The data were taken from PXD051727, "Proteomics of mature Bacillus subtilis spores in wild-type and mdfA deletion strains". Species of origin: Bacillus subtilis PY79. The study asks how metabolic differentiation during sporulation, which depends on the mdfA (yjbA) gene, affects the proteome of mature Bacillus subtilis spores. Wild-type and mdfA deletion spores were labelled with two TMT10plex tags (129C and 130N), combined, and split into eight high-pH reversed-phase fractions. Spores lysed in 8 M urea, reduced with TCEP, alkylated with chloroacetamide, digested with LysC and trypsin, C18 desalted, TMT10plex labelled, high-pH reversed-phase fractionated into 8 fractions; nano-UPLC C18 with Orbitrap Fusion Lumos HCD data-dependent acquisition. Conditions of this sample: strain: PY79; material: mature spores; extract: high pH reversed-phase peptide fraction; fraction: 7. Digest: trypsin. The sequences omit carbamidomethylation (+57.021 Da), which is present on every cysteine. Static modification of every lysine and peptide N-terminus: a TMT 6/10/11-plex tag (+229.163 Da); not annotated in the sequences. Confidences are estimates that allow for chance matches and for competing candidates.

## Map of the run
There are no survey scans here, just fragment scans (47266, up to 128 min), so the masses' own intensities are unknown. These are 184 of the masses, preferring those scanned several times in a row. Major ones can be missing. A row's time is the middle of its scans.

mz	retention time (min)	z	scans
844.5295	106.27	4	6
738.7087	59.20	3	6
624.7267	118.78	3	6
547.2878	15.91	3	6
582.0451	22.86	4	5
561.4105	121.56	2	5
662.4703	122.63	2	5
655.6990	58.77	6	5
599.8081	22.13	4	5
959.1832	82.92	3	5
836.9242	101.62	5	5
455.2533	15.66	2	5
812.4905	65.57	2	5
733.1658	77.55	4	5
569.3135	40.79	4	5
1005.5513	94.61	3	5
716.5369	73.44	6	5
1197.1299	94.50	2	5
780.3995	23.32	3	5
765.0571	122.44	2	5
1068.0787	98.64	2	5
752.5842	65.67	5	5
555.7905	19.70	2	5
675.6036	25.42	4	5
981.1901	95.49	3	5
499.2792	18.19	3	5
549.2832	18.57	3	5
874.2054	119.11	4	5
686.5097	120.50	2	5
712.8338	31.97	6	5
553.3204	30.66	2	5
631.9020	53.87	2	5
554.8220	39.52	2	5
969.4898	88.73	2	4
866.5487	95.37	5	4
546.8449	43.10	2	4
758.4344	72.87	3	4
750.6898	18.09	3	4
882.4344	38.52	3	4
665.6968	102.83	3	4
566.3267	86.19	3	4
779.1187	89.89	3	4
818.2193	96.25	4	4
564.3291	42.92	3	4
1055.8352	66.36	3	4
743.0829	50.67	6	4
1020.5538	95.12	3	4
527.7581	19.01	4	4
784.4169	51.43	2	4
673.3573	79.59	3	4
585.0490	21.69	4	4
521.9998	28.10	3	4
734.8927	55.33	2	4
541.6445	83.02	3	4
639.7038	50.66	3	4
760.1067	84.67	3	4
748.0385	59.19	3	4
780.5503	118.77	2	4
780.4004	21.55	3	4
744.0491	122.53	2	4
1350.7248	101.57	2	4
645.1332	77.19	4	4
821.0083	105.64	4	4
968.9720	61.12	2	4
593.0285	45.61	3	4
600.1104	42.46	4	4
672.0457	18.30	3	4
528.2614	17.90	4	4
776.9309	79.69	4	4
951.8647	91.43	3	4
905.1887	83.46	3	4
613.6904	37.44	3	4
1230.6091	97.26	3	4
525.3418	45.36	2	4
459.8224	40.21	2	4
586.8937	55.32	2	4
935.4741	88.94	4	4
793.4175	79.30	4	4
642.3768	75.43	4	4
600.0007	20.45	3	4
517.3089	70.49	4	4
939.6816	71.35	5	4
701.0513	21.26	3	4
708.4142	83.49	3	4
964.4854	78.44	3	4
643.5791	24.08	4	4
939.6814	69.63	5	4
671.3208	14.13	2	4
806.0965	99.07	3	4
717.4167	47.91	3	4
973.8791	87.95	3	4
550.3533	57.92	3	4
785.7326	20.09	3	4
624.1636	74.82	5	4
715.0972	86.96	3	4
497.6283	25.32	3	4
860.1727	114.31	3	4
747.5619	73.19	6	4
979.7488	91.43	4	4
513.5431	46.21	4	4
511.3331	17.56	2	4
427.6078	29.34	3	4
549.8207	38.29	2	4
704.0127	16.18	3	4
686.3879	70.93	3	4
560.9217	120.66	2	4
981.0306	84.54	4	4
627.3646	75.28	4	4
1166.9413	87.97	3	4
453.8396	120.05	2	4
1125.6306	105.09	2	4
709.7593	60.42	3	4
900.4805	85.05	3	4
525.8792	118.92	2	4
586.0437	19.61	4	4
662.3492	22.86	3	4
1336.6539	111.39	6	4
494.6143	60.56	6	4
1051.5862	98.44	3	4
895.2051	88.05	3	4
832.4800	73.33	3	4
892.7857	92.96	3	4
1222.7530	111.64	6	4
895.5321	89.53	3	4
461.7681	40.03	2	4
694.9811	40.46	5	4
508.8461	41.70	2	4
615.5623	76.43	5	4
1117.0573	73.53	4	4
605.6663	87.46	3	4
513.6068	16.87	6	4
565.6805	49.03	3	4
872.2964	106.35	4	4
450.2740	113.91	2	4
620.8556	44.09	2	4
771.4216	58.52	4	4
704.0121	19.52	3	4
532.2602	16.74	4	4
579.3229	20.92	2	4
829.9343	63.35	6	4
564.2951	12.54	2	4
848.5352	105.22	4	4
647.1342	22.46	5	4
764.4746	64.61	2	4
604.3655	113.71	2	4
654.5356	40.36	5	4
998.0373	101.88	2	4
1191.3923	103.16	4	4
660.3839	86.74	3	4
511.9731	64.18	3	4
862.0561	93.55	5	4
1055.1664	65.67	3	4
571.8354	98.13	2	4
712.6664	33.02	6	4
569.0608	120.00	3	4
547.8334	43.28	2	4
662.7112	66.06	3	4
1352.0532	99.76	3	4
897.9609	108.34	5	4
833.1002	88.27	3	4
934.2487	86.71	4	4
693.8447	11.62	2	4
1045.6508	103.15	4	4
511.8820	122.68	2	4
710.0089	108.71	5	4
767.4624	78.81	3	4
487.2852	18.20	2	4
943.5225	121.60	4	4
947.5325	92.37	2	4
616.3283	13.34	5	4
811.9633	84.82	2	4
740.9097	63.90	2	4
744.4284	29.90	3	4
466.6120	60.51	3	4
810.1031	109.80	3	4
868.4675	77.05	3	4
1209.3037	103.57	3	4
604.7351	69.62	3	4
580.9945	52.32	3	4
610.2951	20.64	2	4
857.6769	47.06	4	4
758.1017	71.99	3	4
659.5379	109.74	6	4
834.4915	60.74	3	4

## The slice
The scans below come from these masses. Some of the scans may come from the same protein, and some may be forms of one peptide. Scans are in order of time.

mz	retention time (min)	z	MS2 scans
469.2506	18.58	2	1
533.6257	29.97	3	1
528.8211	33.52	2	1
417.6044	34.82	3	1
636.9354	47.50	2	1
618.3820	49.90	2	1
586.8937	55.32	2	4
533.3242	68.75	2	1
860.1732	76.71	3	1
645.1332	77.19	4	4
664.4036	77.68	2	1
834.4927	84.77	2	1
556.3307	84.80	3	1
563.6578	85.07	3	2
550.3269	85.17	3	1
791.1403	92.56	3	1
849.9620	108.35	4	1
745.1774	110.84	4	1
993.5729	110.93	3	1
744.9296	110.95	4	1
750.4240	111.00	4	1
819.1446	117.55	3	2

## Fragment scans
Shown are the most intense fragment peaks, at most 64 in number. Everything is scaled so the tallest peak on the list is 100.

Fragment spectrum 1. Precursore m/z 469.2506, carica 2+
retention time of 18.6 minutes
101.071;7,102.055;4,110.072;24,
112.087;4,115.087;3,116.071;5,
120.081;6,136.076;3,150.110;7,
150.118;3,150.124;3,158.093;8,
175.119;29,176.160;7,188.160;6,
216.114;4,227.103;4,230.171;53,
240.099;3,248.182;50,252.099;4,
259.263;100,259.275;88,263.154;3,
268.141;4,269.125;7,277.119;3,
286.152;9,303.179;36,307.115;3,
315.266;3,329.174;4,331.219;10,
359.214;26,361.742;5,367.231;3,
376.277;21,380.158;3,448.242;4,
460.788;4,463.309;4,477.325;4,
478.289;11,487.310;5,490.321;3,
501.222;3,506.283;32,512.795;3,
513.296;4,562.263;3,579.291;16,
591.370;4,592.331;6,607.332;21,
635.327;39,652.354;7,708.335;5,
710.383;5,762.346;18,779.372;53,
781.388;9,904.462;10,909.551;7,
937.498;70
Labelled peaks: no ion series assigned
Rank 1: unknown

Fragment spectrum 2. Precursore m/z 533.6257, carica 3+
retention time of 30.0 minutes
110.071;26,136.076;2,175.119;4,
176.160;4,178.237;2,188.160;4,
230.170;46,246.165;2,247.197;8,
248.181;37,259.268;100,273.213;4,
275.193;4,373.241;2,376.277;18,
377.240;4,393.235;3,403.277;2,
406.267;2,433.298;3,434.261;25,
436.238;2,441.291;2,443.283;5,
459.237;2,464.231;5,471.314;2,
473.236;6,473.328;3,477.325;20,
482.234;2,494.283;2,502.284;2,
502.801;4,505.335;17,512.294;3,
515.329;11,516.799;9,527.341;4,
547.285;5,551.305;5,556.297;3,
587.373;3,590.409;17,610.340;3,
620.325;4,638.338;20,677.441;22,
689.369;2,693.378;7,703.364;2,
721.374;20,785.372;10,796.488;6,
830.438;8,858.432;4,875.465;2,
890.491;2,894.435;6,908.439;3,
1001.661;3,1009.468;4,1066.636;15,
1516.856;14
Labelled peaks: 376.28 (y1 +K); 477.33 (y2 +T); 590.41 (y3 +L); 677.44 (y4 +S); 393.24 (b1 +Y); 494.28 (b2 +T); 551.31 (b3 +G); 638.34 (b4 +S); 785.37 (b5 +M(ox)); 1009.47 (b7 +HS); 796.49 (y5-H2O); 620.33 (b4-H2O); 721.37 (b5-CH4SO); 858.43 (b6-CH4SO); 610.34 (a4); 512.29 (prec-CH4SO 3+); 110.07 (H immonium); 136.08 (Y immonium); 230.17 (tag ion)
Rank 1: YTGSM(ox)HSLTK
How sure: near certain
Runners-up: none found

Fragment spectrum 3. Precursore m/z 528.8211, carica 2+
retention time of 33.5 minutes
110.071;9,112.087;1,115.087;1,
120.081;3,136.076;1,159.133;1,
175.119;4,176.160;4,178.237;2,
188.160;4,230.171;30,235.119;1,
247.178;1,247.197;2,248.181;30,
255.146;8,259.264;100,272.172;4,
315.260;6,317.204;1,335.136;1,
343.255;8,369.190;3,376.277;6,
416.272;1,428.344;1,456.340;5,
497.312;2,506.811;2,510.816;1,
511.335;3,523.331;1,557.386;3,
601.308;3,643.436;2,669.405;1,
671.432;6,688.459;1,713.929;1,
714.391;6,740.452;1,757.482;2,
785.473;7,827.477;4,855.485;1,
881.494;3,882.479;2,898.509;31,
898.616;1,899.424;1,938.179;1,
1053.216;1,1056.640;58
Labelled peaks: 175.12 (y1 +R); 272.17 (y2 +P); 601.31 (y5 +TNN); 714.39 (y6 +L); 343.26 (b1 +L); 456.34 (b2 +L); 557.39 (b3 +T); 671.43 (b4 +N); 785.47 (b5 +N); 255.15 (y2-NH3); 369.19 (y3-NH3); 315.26 (a1); 428.34 (a2); 643.44 (a4); 757.48 (a5); 1056.64 (prec); 112.09 (R-NH3 immonium); 230.17 (tag ion)
Rank 1: LLTNNPR
How sure: near certain
Runners-up: none found

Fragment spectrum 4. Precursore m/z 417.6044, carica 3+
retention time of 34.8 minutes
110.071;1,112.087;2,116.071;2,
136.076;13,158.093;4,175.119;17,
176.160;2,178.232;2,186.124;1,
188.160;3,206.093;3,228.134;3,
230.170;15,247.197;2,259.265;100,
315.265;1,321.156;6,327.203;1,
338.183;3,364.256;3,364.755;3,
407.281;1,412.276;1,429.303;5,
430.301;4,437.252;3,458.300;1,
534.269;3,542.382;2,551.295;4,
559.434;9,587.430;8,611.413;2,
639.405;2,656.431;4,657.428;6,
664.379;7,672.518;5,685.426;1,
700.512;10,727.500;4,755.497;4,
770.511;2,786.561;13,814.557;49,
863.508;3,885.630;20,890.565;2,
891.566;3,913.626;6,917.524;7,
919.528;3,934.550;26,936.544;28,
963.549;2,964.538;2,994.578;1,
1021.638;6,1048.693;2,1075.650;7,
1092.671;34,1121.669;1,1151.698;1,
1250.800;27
Labelled peaks: no ion series assigned
Rank 1: unassigned

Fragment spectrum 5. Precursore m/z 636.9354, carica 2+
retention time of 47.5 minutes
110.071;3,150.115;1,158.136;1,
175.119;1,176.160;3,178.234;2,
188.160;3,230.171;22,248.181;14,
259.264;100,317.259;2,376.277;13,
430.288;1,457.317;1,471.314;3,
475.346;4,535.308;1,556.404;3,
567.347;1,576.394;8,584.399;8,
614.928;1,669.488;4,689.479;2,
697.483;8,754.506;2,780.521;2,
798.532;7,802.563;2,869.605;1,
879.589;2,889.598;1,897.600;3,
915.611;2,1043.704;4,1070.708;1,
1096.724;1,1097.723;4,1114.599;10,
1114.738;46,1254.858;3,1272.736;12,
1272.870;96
Labelled peaks: 376.28 (y1 +K); 576.39 (y3 +IS); 689.48 (y4 +L); 802.56 (y5 +I); 471.31 (b3 +LGA); 584.40 (b4 +I); 697.48 (b5 +L); 897.60 (b7 +IS); 879.59 (b7-H2O); 556.40 (a4); 669.49 (a5); 869.61 (a7); 1272.87 (prec); 230.17 (tag ion)
Rank 1: LGAILISK
How sure: likely
Runners-up: none found

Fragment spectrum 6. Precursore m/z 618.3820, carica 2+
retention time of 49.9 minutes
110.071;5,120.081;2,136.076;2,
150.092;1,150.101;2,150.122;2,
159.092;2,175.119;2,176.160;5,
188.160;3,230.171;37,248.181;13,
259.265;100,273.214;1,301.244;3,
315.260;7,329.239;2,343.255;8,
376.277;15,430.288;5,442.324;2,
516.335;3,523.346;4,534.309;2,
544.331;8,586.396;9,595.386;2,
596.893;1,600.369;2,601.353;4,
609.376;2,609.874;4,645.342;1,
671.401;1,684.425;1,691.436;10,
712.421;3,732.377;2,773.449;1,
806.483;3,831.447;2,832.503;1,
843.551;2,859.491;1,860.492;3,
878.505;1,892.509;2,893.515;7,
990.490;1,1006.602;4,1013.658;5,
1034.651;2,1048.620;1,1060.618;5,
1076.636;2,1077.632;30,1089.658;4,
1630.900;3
Labelled peaks: 376.28 (y1 +K); 523.35 (y2 +F); 691.44 (y4 +PA); 892.51 (y6 +SN); 343.26 (b1 +L); 430.29 (b2 +S); 544.33 (b3 +N); 712.42 (b5 +PA); 859.49 (b6 +F); 315.26 (a1); 516.34 (a3); 684.43 (a5); 609.38 (prec-NH3 2+); 120.08 (F immonium); 230.17 (tag ion); 609.87 (prec-NH3 2+ 13C); 860.49 (b6 13C); 893.52 (y6 13C)
Rank 1: LSNPAFK picked at isotope +1
How sure: very likely
Runners-up: none found

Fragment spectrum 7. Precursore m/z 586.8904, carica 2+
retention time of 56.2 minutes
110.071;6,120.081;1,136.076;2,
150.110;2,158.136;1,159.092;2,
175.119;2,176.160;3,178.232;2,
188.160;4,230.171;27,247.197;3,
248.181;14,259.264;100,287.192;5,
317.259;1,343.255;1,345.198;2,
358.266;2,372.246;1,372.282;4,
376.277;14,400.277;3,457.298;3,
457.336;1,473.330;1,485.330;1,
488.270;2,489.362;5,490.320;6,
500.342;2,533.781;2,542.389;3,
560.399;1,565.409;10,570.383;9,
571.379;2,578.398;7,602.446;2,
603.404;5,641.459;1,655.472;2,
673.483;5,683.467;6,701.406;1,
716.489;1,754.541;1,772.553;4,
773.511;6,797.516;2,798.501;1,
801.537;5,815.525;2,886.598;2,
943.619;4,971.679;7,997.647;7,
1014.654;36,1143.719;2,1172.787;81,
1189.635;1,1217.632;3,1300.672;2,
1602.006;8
Labelled peaks: 376.28 (y1 +K); 490.32 (y2 +N); 603.40 (y3 +I); 716.49 (y4 +L); 773.51 (y5 +G); 886.60 (y6 +I); 287.19 (b1 +G); 400.28 (b2 +I); 457.30 (b3 +G); 570.38 (b4 +L); 683.47 (b5 +I); 797.52 (b6 +N); 358.27 (y1-H2O); 372.28 (a2); 542.39 (a4); 655.47 (a5); 1172.79 (prec); 230.17 (tag ion)
Rank 1: GIGLINK
How sure: very likely
Runners-up: none found

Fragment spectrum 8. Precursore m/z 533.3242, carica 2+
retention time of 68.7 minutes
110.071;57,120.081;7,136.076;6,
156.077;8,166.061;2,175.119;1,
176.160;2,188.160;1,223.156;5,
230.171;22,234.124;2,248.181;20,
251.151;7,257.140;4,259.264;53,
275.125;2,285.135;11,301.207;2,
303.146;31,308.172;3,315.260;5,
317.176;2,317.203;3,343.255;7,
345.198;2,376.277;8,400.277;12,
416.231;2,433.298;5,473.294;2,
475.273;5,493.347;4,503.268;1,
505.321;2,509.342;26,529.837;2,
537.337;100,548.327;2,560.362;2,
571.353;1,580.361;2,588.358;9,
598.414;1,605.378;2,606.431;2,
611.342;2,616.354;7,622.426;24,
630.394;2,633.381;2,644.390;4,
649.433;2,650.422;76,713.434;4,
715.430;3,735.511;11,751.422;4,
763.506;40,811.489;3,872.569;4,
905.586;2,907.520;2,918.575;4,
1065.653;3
Labelled peaks: 303.15 (y2 +HF); 416.23 (y3 +L); 343.26 (b1 +L); 400.28 (b2 +G); 537.34 (b3 +H); 650.42 (b4 +L); 763.51 (b5 +L); 285.14 (y2-H2O); 315.26 (a1); 509.34 (a3); 622.43 (a4); 735.51 (a5); 223.16 (int HL-CO); 251.15 (int HL); 308.17 (int GHL); 110.07 (H immonium); 120.08 (F immonium); 230.17 (tag ion)
Rank 1: LGHLLHF
How sure: very likely
Runners-up: none found

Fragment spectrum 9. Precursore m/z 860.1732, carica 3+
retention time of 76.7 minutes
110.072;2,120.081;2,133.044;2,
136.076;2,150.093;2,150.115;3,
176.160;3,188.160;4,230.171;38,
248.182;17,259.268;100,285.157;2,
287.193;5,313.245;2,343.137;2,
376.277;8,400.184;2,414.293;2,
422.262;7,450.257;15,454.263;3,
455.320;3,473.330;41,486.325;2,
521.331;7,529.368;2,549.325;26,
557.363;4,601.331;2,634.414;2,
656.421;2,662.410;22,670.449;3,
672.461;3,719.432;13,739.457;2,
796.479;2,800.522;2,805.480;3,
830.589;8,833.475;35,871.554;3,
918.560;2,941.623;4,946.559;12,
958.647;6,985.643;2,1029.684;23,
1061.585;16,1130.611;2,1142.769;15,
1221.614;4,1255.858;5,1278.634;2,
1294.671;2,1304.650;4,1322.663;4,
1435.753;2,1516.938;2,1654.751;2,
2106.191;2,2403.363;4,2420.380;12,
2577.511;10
Labelled peaks: 376.28 (y1 +K); 473.33 (y2 +P); 830.59 (y3 +K); 958.65 (y4 +Q); 1029.68 (y5 +A); 1142.77 (y6 +I); 1255.86 (y7 +I); 1516.94 (y9 +CT); 287.19 (b1 +G); 450.26 (b2 +Y); 549.33 (b3 +V); 662.41 (b4 +L); 719.43 (b5 +G); 833.48 (b6 +N); 946.56 (b7 +I); 1061.59 (b8 +D); 1221.61 (b9 +C); 1322.66 (b10 +T); 1435.75 (b11 +I); 455.32 (y2-H2O); 941.62 (y4-NH3); 1304.65 (b10-H2O); 422.26 (a2); 521.33 (a3); 634.41 (a4); 805.48 (a6); 918.56 (a7); 1294.67 (a10); 2577.51 (prec); 285.16 (int LGN); 400.18 (int GNID); 486.33 (int QK); 557.36 (int AQK); 670.45 (int IAQK); 133.04 (C(cam) immonium); 136.08 (Y immonium); 230.17 (tag ion)
Rank 1: GYVLGNIDCTIIAQKPK picked at isotope +1
How sure: near certain
Runners-up: none found

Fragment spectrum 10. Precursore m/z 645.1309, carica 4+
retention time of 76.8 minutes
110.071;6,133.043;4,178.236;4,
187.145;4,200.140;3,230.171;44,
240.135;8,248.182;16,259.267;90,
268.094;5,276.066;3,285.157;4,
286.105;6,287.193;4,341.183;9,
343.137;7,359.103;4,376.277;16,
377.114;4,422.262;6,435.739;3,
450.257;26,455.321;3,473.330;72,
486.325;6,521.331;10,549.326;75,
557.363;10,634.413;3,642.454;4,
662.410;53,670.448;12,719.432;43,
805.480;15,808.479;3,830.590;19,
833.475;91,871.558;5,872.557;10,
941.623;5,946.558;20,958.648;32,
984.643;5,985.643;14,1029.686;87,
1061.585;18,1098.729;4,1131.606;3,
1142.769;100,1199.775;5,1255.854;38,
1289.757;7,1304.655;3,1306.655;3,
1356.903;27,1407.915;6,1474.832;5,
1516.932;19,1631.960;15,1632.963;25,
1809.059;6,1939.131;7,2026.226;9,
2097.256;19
Labelled peaks: 376.28 (y1 +K); 473.33 (y2 +P); 830.59 (y3 +K); 958.65 (y4 +Q); 1029.69 (y5 +A); 1142.77 (y6 +I); 1255.85 (y7 +I); 1356.90 (y8 +T); 1516.93 (y9 +C); 1631.96 (y10 +D); 287.19 (b1 +G); 450.26 (b2 +Y); 549.33 (b3 +V); 662.41 (b4 +L); 719.43 (b5 +G); 833.48 (b6 +N); 946.56 (b7 +I); 1061.59 (b8 +D); 455.32 (y2-H2O); 941.62 (y4-NH3); 670.45 (y8-NH3 2+); 1304.66 (b10-H2O); 422.26 (a2); 521.33 (a3); 634.41 (a4); 805.48 (a6); 276.07 (int DC); 285.16 (int LGN); 359.10 (int DCT-H2O); 377.11 (int DCT); 486.33 (int QK); 557.36 (int AQK); 133.04 (C(cam) immonium); 230.17 (tag ion); 1632.96 (y10 13C)
Rank 1: GYVLGNIDCTIIAQKPK
How sure: near certain
Runners-up: none found

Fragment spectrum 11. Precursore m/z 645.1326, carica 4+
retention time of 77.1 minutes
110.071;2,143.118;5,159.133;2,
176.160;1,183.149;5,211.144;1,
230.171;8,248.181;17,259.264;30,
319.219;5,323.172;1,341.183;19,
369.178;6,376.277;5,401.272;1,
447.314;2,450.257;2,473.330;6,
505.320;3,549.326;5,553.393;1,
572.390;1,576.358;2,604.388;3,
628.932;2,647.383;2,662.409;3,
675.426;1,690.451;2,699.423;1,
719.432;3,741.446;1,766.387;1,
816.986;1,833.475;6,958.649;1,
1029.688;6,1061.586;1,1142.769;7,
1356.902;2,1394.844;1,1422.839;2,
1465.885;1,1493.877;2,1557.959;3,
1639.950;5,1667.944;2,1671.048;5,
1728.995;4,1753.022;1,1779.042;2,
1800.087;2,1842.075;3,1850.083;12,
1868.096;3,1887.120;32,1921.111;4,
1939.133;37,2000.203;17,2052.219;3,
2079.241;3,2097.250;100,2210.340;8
Same precursor as scan 10 and at about the same time. Recurring here: scan 10's b6, b8, y1, y2, y4, y5, y6 and y8.
Labelled peaks: 376.28 (y1 +K); 473.33 (y2 +P); 958.65 (y4 +QK); 1029.69 (y5 +A); 1142.77 (y6 +I); 1356.90 (y8 +TI); 450.26 (b2 +GY); 549.33 (b3 +V); 662.41 (b4 +L); 719.43 (b5 +G); 833.48 (b6 +N); 1061.59 (b8 +ID); 1842.08 (y12-NH3); 230.17 (tag ion)
Rank 1: GYVLGNIDCTIIAQKPK
How sure: very likely
Runners-up: none found

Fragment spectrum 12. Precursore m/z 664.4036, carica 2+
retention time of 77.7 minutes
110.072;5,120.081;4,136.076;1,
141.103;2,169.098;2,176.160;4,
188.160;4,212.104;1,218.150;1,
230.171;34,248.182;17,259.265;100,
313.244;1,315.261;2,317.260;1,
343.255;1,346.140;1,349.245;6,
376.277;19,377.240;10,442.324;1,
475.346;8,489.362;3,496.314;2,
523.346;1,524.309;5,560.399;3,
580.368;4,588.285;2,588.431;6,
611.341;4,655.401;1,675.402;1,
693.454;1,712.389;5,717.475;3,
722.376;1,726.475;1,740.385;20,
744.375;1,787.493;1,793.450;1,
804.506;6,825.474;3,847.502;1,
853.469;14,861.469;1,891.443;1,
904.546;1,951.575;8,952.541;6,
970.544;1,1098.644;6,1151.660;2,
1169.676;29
Labelled peaks: 376.28 (y1 +K); 475.35 (y2 +V); 588.43 (y3 +I); 717.48 (y4 +E); 804.51 (y5 +S); 951.58 (y6 +F); 377.24 (b1 +F); 524.31 (b2 +F); 611.34 (b3 +S); 740.39 (b4 +E); 853.47 (b5 +I); 952.54 (b6 +V); 722.38 (b4-H2O); 349.25 (a1); 496.31 (a2); 712.39 (a4); 825.47 (a5); 655.40 (prec-H2O 2+); 120.08 (F immonium); 230.17 (tag ion)
Rank 1: FFSEIVK
How sure: near certain
Runners-up: none found

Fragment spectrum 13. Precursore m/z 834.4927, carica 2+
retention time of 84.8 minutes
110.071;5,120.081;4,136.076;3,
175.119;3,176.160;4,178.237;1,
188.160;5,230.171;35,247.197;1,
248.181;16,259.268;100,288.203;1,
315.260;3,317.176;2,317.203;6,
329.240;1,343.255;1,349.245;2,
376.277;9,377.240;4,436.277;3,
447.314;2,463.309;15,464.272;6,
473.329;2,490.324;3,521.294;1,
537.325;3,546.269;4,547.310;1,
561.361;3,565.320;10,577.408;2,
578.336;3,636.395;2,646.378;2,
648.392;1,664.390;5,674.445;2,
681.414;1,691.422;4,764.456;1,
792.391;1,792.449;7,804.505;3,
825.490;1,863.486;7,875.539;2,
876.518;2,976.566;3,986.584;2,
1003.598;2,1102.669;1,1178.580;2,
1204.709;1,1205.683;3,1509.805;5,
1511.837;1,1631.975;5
Labelled peaks: 376.28 (y1 +K); 463.31 (y2 +S); 578.34 (y3 +D); 691.42 (y4 +L); 804.51 (y5 +L); 875.54 (y6 +A); 1003.60 (y7 +Q); 1102.67 (y8 +V); 317.20 (b1 +S); 464.27 (b2 +F); 565.32 (b3 +T); 664.39 (b4 +V); 792.45 (b5 +Q); 863.49 (b6 +A); 976.57 (b7 +L); 986.58 (y7-NH3); 547.31 (b3-H2O); 646.38 (b4-H2O); 436.28 (a2); 537.33 (a3); 636.40 (a4); 764.46 (a5); 120.08 (F immonium); 230.17 (tag ion)
Rank 1: SFTVQALLDSK picked at isotope +1
How sure: near certain
Runners-up: none found

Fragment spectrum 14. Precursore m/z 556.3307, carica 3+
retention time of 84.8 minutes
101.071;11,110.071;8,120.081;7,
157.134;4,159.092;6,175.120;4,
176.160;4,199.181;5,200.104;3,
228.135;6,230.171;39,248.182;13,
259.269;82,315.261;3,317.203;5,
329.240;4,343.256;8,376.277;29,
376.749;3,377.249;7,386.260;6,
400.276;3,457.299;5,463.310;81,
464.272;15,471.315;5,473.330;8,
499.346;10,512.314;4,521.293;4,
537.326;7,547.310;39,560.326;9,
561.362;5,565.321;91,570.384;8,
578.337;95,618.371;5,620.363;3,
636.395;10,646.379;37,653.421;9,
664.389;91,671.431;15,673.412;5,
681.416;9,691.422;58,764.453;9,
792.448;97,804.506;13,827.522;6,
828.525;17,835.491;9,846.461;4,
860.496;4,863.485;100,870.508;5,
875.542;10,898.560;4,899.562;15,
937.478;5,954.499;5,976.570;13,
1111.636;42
Labelled peaks: 376.28 (y1 +K); 463.31 (y2 +S); 578.34 (y3 +D); 691.42 (y4 +L); 804.51 (y5 +L); 875.54 (y6 +A); 317.20 (b1 +S); 464.27 (b2 +F); 565.32 (b3 +T); 664.39 (b4 +V); 792.45 (b5 +Q); 863.49 (b6 +A); 976.57 (b7 +L); 560.33 (y3-H2O); 673.41 (y4-H2O); 547.31 (b3-H2O); 646.38 (b4-H2O); 846.46 (b6-NH3); 537.33 (a3); 636.40 (a4); 764.45 (a5); 835.49 (a6); 200.10 (int QA); 228.14 (int VQ); 101.07 (Q immonium); 120.08 (F immonium); 230.17 (tag ion)
Rank 1: SFTVQALLDSK
How sure: near certain
Runners-up: none found

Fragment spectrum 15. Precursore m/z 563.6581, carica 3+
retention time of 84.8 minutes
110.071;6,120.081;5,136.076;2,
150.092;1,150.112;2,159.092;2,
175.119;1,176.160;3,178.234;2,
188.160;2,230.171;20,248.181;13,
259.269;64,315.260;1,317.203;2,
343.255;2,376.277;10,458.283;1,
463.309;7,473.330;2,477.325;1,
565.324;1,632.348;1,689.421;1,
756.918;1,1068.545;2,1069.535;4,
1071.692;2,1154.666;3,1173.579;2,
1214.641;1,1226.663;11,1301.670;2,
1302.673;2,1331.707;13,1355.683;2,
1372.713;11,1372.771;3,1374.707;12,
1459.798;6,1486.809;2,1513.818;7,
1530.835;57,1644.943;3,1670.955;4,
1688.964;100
Labelled peaks: no ion series assigned
Rank 1: no peptide assigned

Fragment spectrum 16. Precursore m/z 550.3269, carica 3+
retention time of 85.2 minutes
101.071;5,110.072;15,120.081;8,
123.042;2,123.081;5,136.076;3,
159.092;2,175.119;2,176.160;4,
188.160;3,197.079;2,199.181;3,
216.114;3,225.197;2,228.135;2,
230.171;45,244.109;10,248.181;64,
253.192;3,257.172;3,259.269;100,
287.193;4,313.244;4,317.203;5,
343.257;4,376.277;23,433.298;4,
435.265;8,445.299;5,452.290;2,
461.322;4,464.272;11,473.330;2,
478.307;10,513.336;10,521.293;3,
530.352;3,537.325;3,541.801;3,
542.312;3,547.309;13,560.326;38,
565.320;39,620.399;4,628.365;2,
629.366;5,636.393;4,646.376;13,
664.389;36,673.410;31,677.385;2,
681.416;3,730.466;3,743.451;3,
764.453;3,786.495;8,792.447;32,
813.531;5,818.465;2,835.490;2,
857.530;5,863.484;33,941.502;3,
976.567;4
Relative to scan 14, this peptide measures about 18.01 Da lighter. Recurring here: that scan's b1, b2, b3, b4, b5, b6, b7 and y1. Shifted by that mass: that scan's y2 to 445.30, y3 to 560.33, y4 to 673.41, y5 to 786.50, y6 to 857.53.
Labelled peaks: 376.28 (y1 +K); 445.30 (y2 +S(-h2o)); 560.33 (y3 +D); 673.41 (y4 +L); 786.50 (y5 +L); 857.53 (y6 +A); 317.20 (b1 +S); 464.27 (b2 +F); 565.32 (b3 +T); 664.39 (b4 +V); 792.45 (b5 +Q); 863.48 (b6 +A); 976.57 (b7 +L); 542.31 (y3-H2O); 547.31 (b3-H2O); 646.38 (b4-H2O); 537.33 (a3); 636.39 (a4); 764.45 (a5); 835.49 (a6); 228.14 (int VQ); 101.07 (Q immonium); 120.08 (F immonium); 230.17 (tag ion)
Rank 1: SFTVQALLDS(-h2o)K
How sure: likely
Runners-up: SFTVQALLD(-h2o)SK (long shot)
Same sequence; the site is what is uncertain.

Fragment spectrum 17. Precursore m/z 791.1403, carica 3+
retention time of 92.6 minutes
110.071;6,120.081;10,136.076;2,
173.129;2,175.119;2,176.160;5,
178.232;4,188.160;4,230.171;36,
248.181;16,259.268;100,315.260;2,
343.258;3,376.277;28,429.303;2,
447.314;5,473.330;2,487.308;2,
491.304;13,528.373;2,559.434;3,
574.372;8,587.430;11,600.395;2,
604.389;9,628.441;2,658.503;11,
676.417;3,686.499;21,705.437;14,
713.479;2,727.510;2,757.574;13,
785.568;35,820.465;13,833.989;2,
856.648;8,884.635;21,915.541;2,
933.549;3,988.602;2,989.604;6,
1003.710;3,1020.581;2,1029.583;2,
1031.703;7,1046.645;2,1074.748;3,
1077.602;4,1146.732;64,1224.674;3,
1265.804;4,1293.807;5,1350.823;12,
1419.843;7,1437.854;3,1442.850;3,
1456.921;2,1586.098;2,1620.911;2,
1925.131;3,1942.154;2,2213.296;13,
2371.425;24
Labelled peaks: 376.28 (y1 +K); 491.30 (y2 +D); 604.39 (y3 +L); 705.44 (y4 +T); 820.47 (y5 +D); 933.55 (y6 +L); 1020.58 (y7 +S); 1077.60 (y8 +G); 1224.67 (y9 +F); 587.43 (b1 +K); 686.50 (b2 +V); 785.57 (b3 +V); 884.64 (b4 +V); 1031.70 (b5 +F); 1146.73 (b6 +D); 1293.81 (b7 +F); 1350.82 (b8 +G); 1437.85 (b9 +S); 915.54 (y6-H2O); 1419.84 (b9-H2O); 559.43 (a1); 658.50 (a2); 757.57 (a3); 1003.71 (a5); 1265.80 (a7); 120.08 (F immonium); 230.17 (tag ion)
Rank 1: KVVVFDFGSLDTLDK picked at isotope +1
How sure: near certain
Runners-up: none found

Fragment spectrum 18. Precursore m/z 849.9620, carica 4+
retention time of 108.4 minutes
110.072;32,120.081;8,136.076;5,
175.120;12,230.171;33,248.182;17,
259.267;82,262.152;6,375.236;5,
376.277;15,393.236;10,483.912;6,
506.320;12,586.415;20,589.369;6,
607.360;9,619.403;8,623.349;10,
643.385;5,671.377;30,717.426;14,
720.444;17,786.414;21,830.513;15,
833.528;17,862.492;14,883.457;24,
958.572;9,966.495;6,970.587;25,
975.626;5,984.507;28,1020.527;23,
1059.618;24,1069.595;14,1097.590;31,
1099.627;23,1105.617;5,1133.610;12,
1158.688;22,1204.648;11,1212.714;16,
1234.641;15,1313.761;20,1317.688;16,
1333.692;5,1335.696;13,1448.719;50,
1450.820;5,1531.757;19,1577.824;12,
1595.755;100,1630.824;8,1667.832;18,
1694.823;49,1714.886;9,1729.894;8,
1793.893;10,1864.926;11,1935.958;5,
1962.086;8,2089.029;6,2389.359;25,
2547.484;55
Labelled peaks: 175.12 (y1 +R); 262.15 (y2 +S); 375.24 (y3 +I); 589.37 (y5 +TI); 717.43 (y6 +Q); 830.51 (y7 +L); 958.57 (y8 +Q); 1059.62 (y9 +T); 1158.69 (y10 +V); 623.35 (b5); 786.41 (b6 +Y); 1020.53 (b8 +PH); 1133.61 (b9 +L); 1204.65 (b10 +A); 1333.69 (b11 +E); 1448.72 (b12 +D); 1595.76 (b13 +M(ox)); 1694.82 (b14 +V); 1793.89 (b15 +V); 1864.93 (b16 +A); 1935.96 (b17 +A); 1531.76 (b13-CH4SO); 1630.82 (b14-CH4SO); 1729.89 (b15-CH4SO); 1105.62 (a9); 110.07 (H immonium); 136.08 (Y immonium); 230.17 (tag ion)
Rank 1: GGHAAYPHLAEDM(ox)VVAASTLVTQLQTIISR picked at isotope +2
How sure: near certain
Runners-up: none found

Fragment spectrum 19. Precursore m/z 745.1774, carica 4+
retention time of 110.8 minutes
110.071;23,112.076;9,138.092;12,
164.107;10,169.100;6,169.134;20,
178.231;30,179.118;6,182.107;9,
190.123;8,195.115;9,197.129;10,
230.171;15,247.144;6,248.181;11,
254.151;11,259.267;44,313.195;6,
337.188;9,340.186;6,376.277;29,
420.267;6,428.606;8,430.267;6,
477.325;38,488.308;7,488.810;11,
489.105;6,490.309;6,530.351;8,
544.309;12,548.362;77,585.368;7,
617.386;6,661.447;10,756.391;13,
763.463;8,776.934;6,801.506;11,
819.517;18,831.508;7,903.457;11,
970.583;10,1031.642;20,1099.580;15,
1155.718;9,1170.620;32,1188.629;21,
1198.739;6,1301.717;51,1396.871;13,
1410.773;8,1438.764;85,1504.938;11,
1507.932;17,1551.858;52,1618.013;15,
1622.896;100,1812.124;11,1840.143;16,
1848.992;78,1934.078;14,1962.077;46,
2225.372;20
Labelled peaks: 376.28 (y1 +K); 477.33 (y2 +T); 548.36 (y3 +A); 661.45 (y4 +I); 819.52 (y6 +GT); 544.31 (b2 +WQ); 756.39 (b4 +PD); 903.46 (b5 +F); 1188.63 (b8 +ITA); 1301.72 (b9 +L); 1438.76 (b10 +H); 1551.86 (b11 +I); 1622.90 (b12 +A); 1848.99 (b14 +PE); 1962.08 (b15 +L); 530.35 (y3-H2O); 801.51 (y6-H2O); 1099.58 (b7-H2O); 1170.62 (b8-H2O); 1410.77 (a10); 1934.08 (a15); 169.10 (int AP); 169.13 (int PV-CO); 197.13 (int PV); 254.15 (int PVG); 340.19 (int PEL); 110.07 (H immonium); 230.17 (tag ion)
Rank 1: WQPDFITALHIAPELPVGTIATK picked at isotope +1
How sure: near certain
Runners-up: none found

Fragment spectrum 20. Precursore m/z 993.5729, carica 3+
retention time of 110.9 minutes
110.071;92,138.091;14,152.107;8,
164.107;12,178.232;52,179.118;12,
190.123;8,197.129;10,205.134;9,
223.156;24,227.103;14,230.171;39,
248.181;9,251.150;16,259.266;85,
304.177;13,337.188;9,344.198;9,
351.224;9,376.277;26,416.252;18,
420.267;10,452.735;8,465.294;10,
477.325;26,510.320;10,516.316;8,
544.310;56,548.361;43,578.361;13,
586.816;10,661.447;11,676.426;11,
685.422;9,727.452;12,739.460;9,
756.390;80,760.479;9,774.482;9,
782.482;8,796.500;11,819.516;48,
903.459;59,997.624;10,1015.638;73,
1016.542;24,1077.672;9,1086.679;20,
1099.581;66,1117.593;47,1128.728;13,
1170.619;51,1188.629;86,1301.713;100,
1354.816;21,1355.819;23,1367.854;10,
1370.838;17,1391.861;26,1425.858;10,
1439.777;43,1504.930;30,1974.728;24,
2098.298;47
Labelled peaks: 376.28 (y1 +K); 477.33 (y2 +T); 548.36 (y3 +A); 661.45 (y4 +I); 819.52 (y6 +GT); 1015.64 (y8 +PV); 1128.73 (y9 +L); 1354.82 (y11 +PE); 1425.86 (y12 +A); 416.25 (b1 +W); 544.31 (b2 +Q); 756.39 (b4 +PD); 903.46 (b5 +F); 1016.54 (b6 +I); 1117.59 (b7 +T); 1188.63 (b8 +A); 1301.71 (b9 +L); 997.62 (y8-H2O); 1099.58 (b7-H2O); 1170.62 (b8-H2O); 516.32 (a2); 197.13 (int PV); 223.16 (int LH-CO); 227.10 (int PE); 251.15 (int LH); 110.07 (H immonium); 230.17 (tag ion); 1355.82 (y11 13C)
Rank 1: WQPDFITALHIAPELPVGTIATK picked at isotope +2
How sure: near certain
Runners-up: none found

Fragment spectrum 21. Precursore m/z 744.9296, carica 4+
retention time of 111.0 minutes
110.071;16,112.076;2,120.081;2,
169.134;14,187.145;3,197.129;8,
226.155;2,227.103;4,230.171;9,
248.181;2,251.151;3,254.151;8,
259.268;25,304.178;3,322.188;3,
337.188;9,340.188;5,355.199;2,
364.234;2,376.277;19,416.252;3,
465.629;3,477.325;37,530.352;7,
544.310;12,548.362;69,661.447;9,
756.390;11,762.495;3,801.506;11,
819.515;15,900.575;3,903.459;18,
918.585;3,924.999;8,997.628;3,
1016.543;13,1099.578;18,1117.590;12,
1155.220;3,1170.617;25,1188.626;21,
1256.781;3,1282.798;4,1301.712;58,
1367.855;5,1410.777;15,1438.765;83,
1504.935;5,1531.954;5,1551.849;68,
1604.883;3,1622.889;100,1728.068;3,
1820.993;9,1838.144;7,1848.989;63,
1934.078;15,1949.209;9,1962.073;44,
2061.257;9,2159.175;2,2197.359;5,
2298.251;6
Labelled peaks: 376.28 (y1 +K); 477.33 (y2 +T); 548.36 (y3 +A); 661.45 (y4 +I); 762.50 (y5 +T); 819.52 (y6 +G); 918.59 (y7 +V); 416.25 (b1 +W); 544.31 (b2 +Q); 756.39 (b4 +PD); 903.46 (b5 +F); 1016.54 (b6 +I); 1117.59 (b7 +T); 1188.63 (b8 +A); 1301.71 (b9 +L); 1438.77 (b10 +H); 1551.85 (b11 +I); 1622.89 (b12 +A); 1848.99 (b14 +PE); 925.00 (b14 2+); 1962.07 (b15 +L); 530.35 (y3-H2O); 801.51 (y6-H2O); 900.58 (y7-H2O); 997.63 (y8-H2O); 1099.58 (b7-H2O); 1170.62 (b8-H2O); 1604.88 (b12-H2O); 2298.25 (b19-H2O); 1410.78 (a10); 1820.99 (a14); 1934.08 (a15); 169.13 (int PV-CO); 197.13 (int PV); 227.10 (int PE); 251.15 (int LH); 254.15 (int PVG); 322.19 (int ALH); 340.19 (int PEL); 355.20 (int PVGT); 364.23 (int LHI); 110.07 (H immonium); 120.08 (F immonium); 230.17 (tag ion)
Rank 1: WQPDFITALHIAPELPVGTIATK
How sure: near certain
Runners-up: none found

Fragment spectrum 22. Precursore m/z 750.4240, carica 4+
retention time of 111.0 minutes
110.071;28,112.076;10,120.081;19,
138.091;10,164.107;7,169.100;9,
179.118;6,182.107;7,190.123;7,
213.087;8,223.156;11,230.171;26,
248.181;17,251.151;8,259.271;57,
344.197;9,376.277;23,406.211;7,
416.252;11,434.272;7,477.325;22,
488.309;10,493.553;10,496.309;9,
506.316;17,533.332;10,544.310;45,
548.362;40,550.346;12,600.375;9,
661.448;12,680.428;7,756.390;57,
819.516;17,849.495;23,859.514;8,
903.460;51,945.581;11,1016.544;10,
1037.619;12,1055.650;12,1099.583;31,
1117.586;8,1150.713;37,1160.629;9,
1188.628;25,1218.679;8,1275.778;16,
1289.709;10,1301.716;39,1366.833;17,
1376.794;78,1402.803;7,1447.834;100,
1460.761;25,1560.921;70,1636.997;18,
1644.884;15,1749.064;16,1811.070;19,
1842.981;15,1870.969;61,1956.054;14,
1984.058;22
Against scan 21, this peptide measures about 21.98 Da heavier. Shared peaks include that scan's b7, b8, b9, y1, y2, y3, y4 and y6. Moved by the same mass: scan 21's b14 to 1870.97, b15 to 1984.06.
Labelled peaks: 376.28 (y1 +K); 477.33 (y2 +T); 548.36 (y3 +A); 661.45 (y4 +I); 819.52 (y6 +GT); 1376.79 (y11); 1447.83 (y12 +A); 1560.92 (y13 +I); 849.50 (y14 2+ +H); 1811.07 (y15 +L); 416.25 (b1 +W); 544.31 (b2 +Q); 756.39 (b4 +PD); 903.46 (b5 +F); 1016.54 (b6 +I); 1117.59 (b7 +T); 1188.63 (b8 +A); 1301.72 (b9 +L); 1870.97 (b14); 1984.06 (b15 +L); 1099.58 (b7-H2O); 1160.63 (b19-H2O 2+); 1842.98 (a14); 1956.05 (a15); 169.10 (int AP); 213.09 (int PD); 223.16 (int LH-CO); 251.15 (int LH); 110.07 (H immonium); 120.08 (F immonium); 230.17 (tag ion)
Rank 1: WQPDFITALHIAPELPVGTIATK with a sodium ion in place of a proton (+21.982 Da) (unlocalised)
How sure: very likely
Runners-up: none found

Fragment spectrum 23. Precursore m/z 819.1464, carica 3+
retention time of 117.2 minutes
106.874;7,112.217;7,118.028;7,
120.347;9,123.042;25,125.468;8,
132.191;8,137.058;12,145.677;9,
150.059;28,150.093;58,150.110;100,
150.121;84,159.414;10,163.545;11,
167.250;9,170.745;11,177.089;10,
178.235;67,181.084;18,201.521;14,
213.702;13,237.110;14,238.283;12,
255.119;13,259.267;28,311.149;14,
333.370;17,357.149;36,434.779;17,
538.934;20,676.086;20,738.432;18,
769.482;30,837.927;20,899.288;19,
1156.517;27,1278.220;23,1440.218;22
Labelled peaks: no ion series assigned
Rank 1: not identified

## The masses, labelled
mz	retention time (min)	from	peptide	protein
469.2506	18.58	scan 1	unknown	-
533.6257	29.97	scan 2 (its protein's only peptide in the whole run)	YTGSM(ox)HSLTK	amiN (rests on one peptide)
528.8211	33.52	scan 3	LLTNNPR	ribBA
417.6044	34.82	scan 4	unknown	-
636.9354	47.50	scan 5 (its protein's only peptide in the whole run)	LGAILISK (uncertain)	xepA, if the peptide is right (rests on one peptide)
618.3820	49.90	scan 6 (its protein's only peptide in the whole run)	LSNPAFK picked at isotope +1	amiN (rests on one peptide)
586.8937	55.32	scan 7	GIGLINK	ribBA
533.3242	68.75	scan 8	LGHLLHF	ribBA
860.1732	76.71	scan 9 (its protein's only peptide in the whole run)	GYVLGNIDCTIIAQKPK picked at isotope +1	ispF (rests on one peptide)
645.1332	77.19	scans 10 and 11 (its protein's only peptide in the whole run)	GYVLGNIDCTIIAQKPK	ispF (rests on one peptide)
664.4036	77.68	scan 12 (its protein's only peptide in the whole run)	FFSEIVK	dnaN (rests on one peptide)
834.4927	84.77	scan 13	SFTVQALLDSK picked at isotope +1	ribBA
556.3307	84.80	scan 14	SFTVQALLDSK	ribBA
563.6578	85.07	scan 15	unknown	-
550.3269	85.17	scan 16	SFTVQALLDS(-h2o)K (site uncertain)	ribBA
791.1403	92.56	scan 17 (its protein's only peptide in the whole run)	KVVVFDFGSLDTLDK picked at isotope +1	yclQ (rests on one peptide)
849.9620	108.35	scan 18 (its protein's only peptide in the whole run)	GGHAAYPHLAEDM(ox)VVAASTLVTQLQTIISR picked at isotope +2	ykuR (rests on one peptide)
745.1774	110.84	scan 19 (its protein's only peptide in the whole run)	WQPDFITALHIAPELPVGTIATK picked at isotope +1	ykuR (rests on one peptide)
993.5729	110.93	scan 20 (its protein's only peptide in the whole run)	WQPDFITALHIAPELPVGTIATK picked at isotope +2	ykuR (rests on one peptide)
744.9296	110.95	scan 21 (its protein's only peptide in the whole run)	WQPDFITALHIAPELPVGTIATK	ykuR (rests on one peptide)
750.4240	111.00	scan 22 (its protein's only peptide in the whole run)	WQPDFITALHIAPELPVGTIATK with a sodium ion in place of a proton (+21.982 Da) (unlocalised)	ykuR (rests on one peptide)
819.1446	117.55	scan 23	unknown	-

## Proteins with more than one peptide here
- Scans 2 and 6: 2 peptides of Amicoumacin kinase (amiN, O34640). These scans cover residues 136-145 and 149-155 of its 336 residues.
- Scans 3, 7, 8, 13, 14 and 16: 4 peptides of Riboflavin biosynthesis protein RibBA (ribBA, P17620). These scans cover residues 103-113, 297-303, 349-355 and 392-398 of its 398 residues.
- Scans 18, 19, 20, 21 and 22: 2 peptides of N-acetyldiaminopimelate deacetylase (ykuR, O34916). These scans cover residues 145-167 and 186-215 of its 374 residues.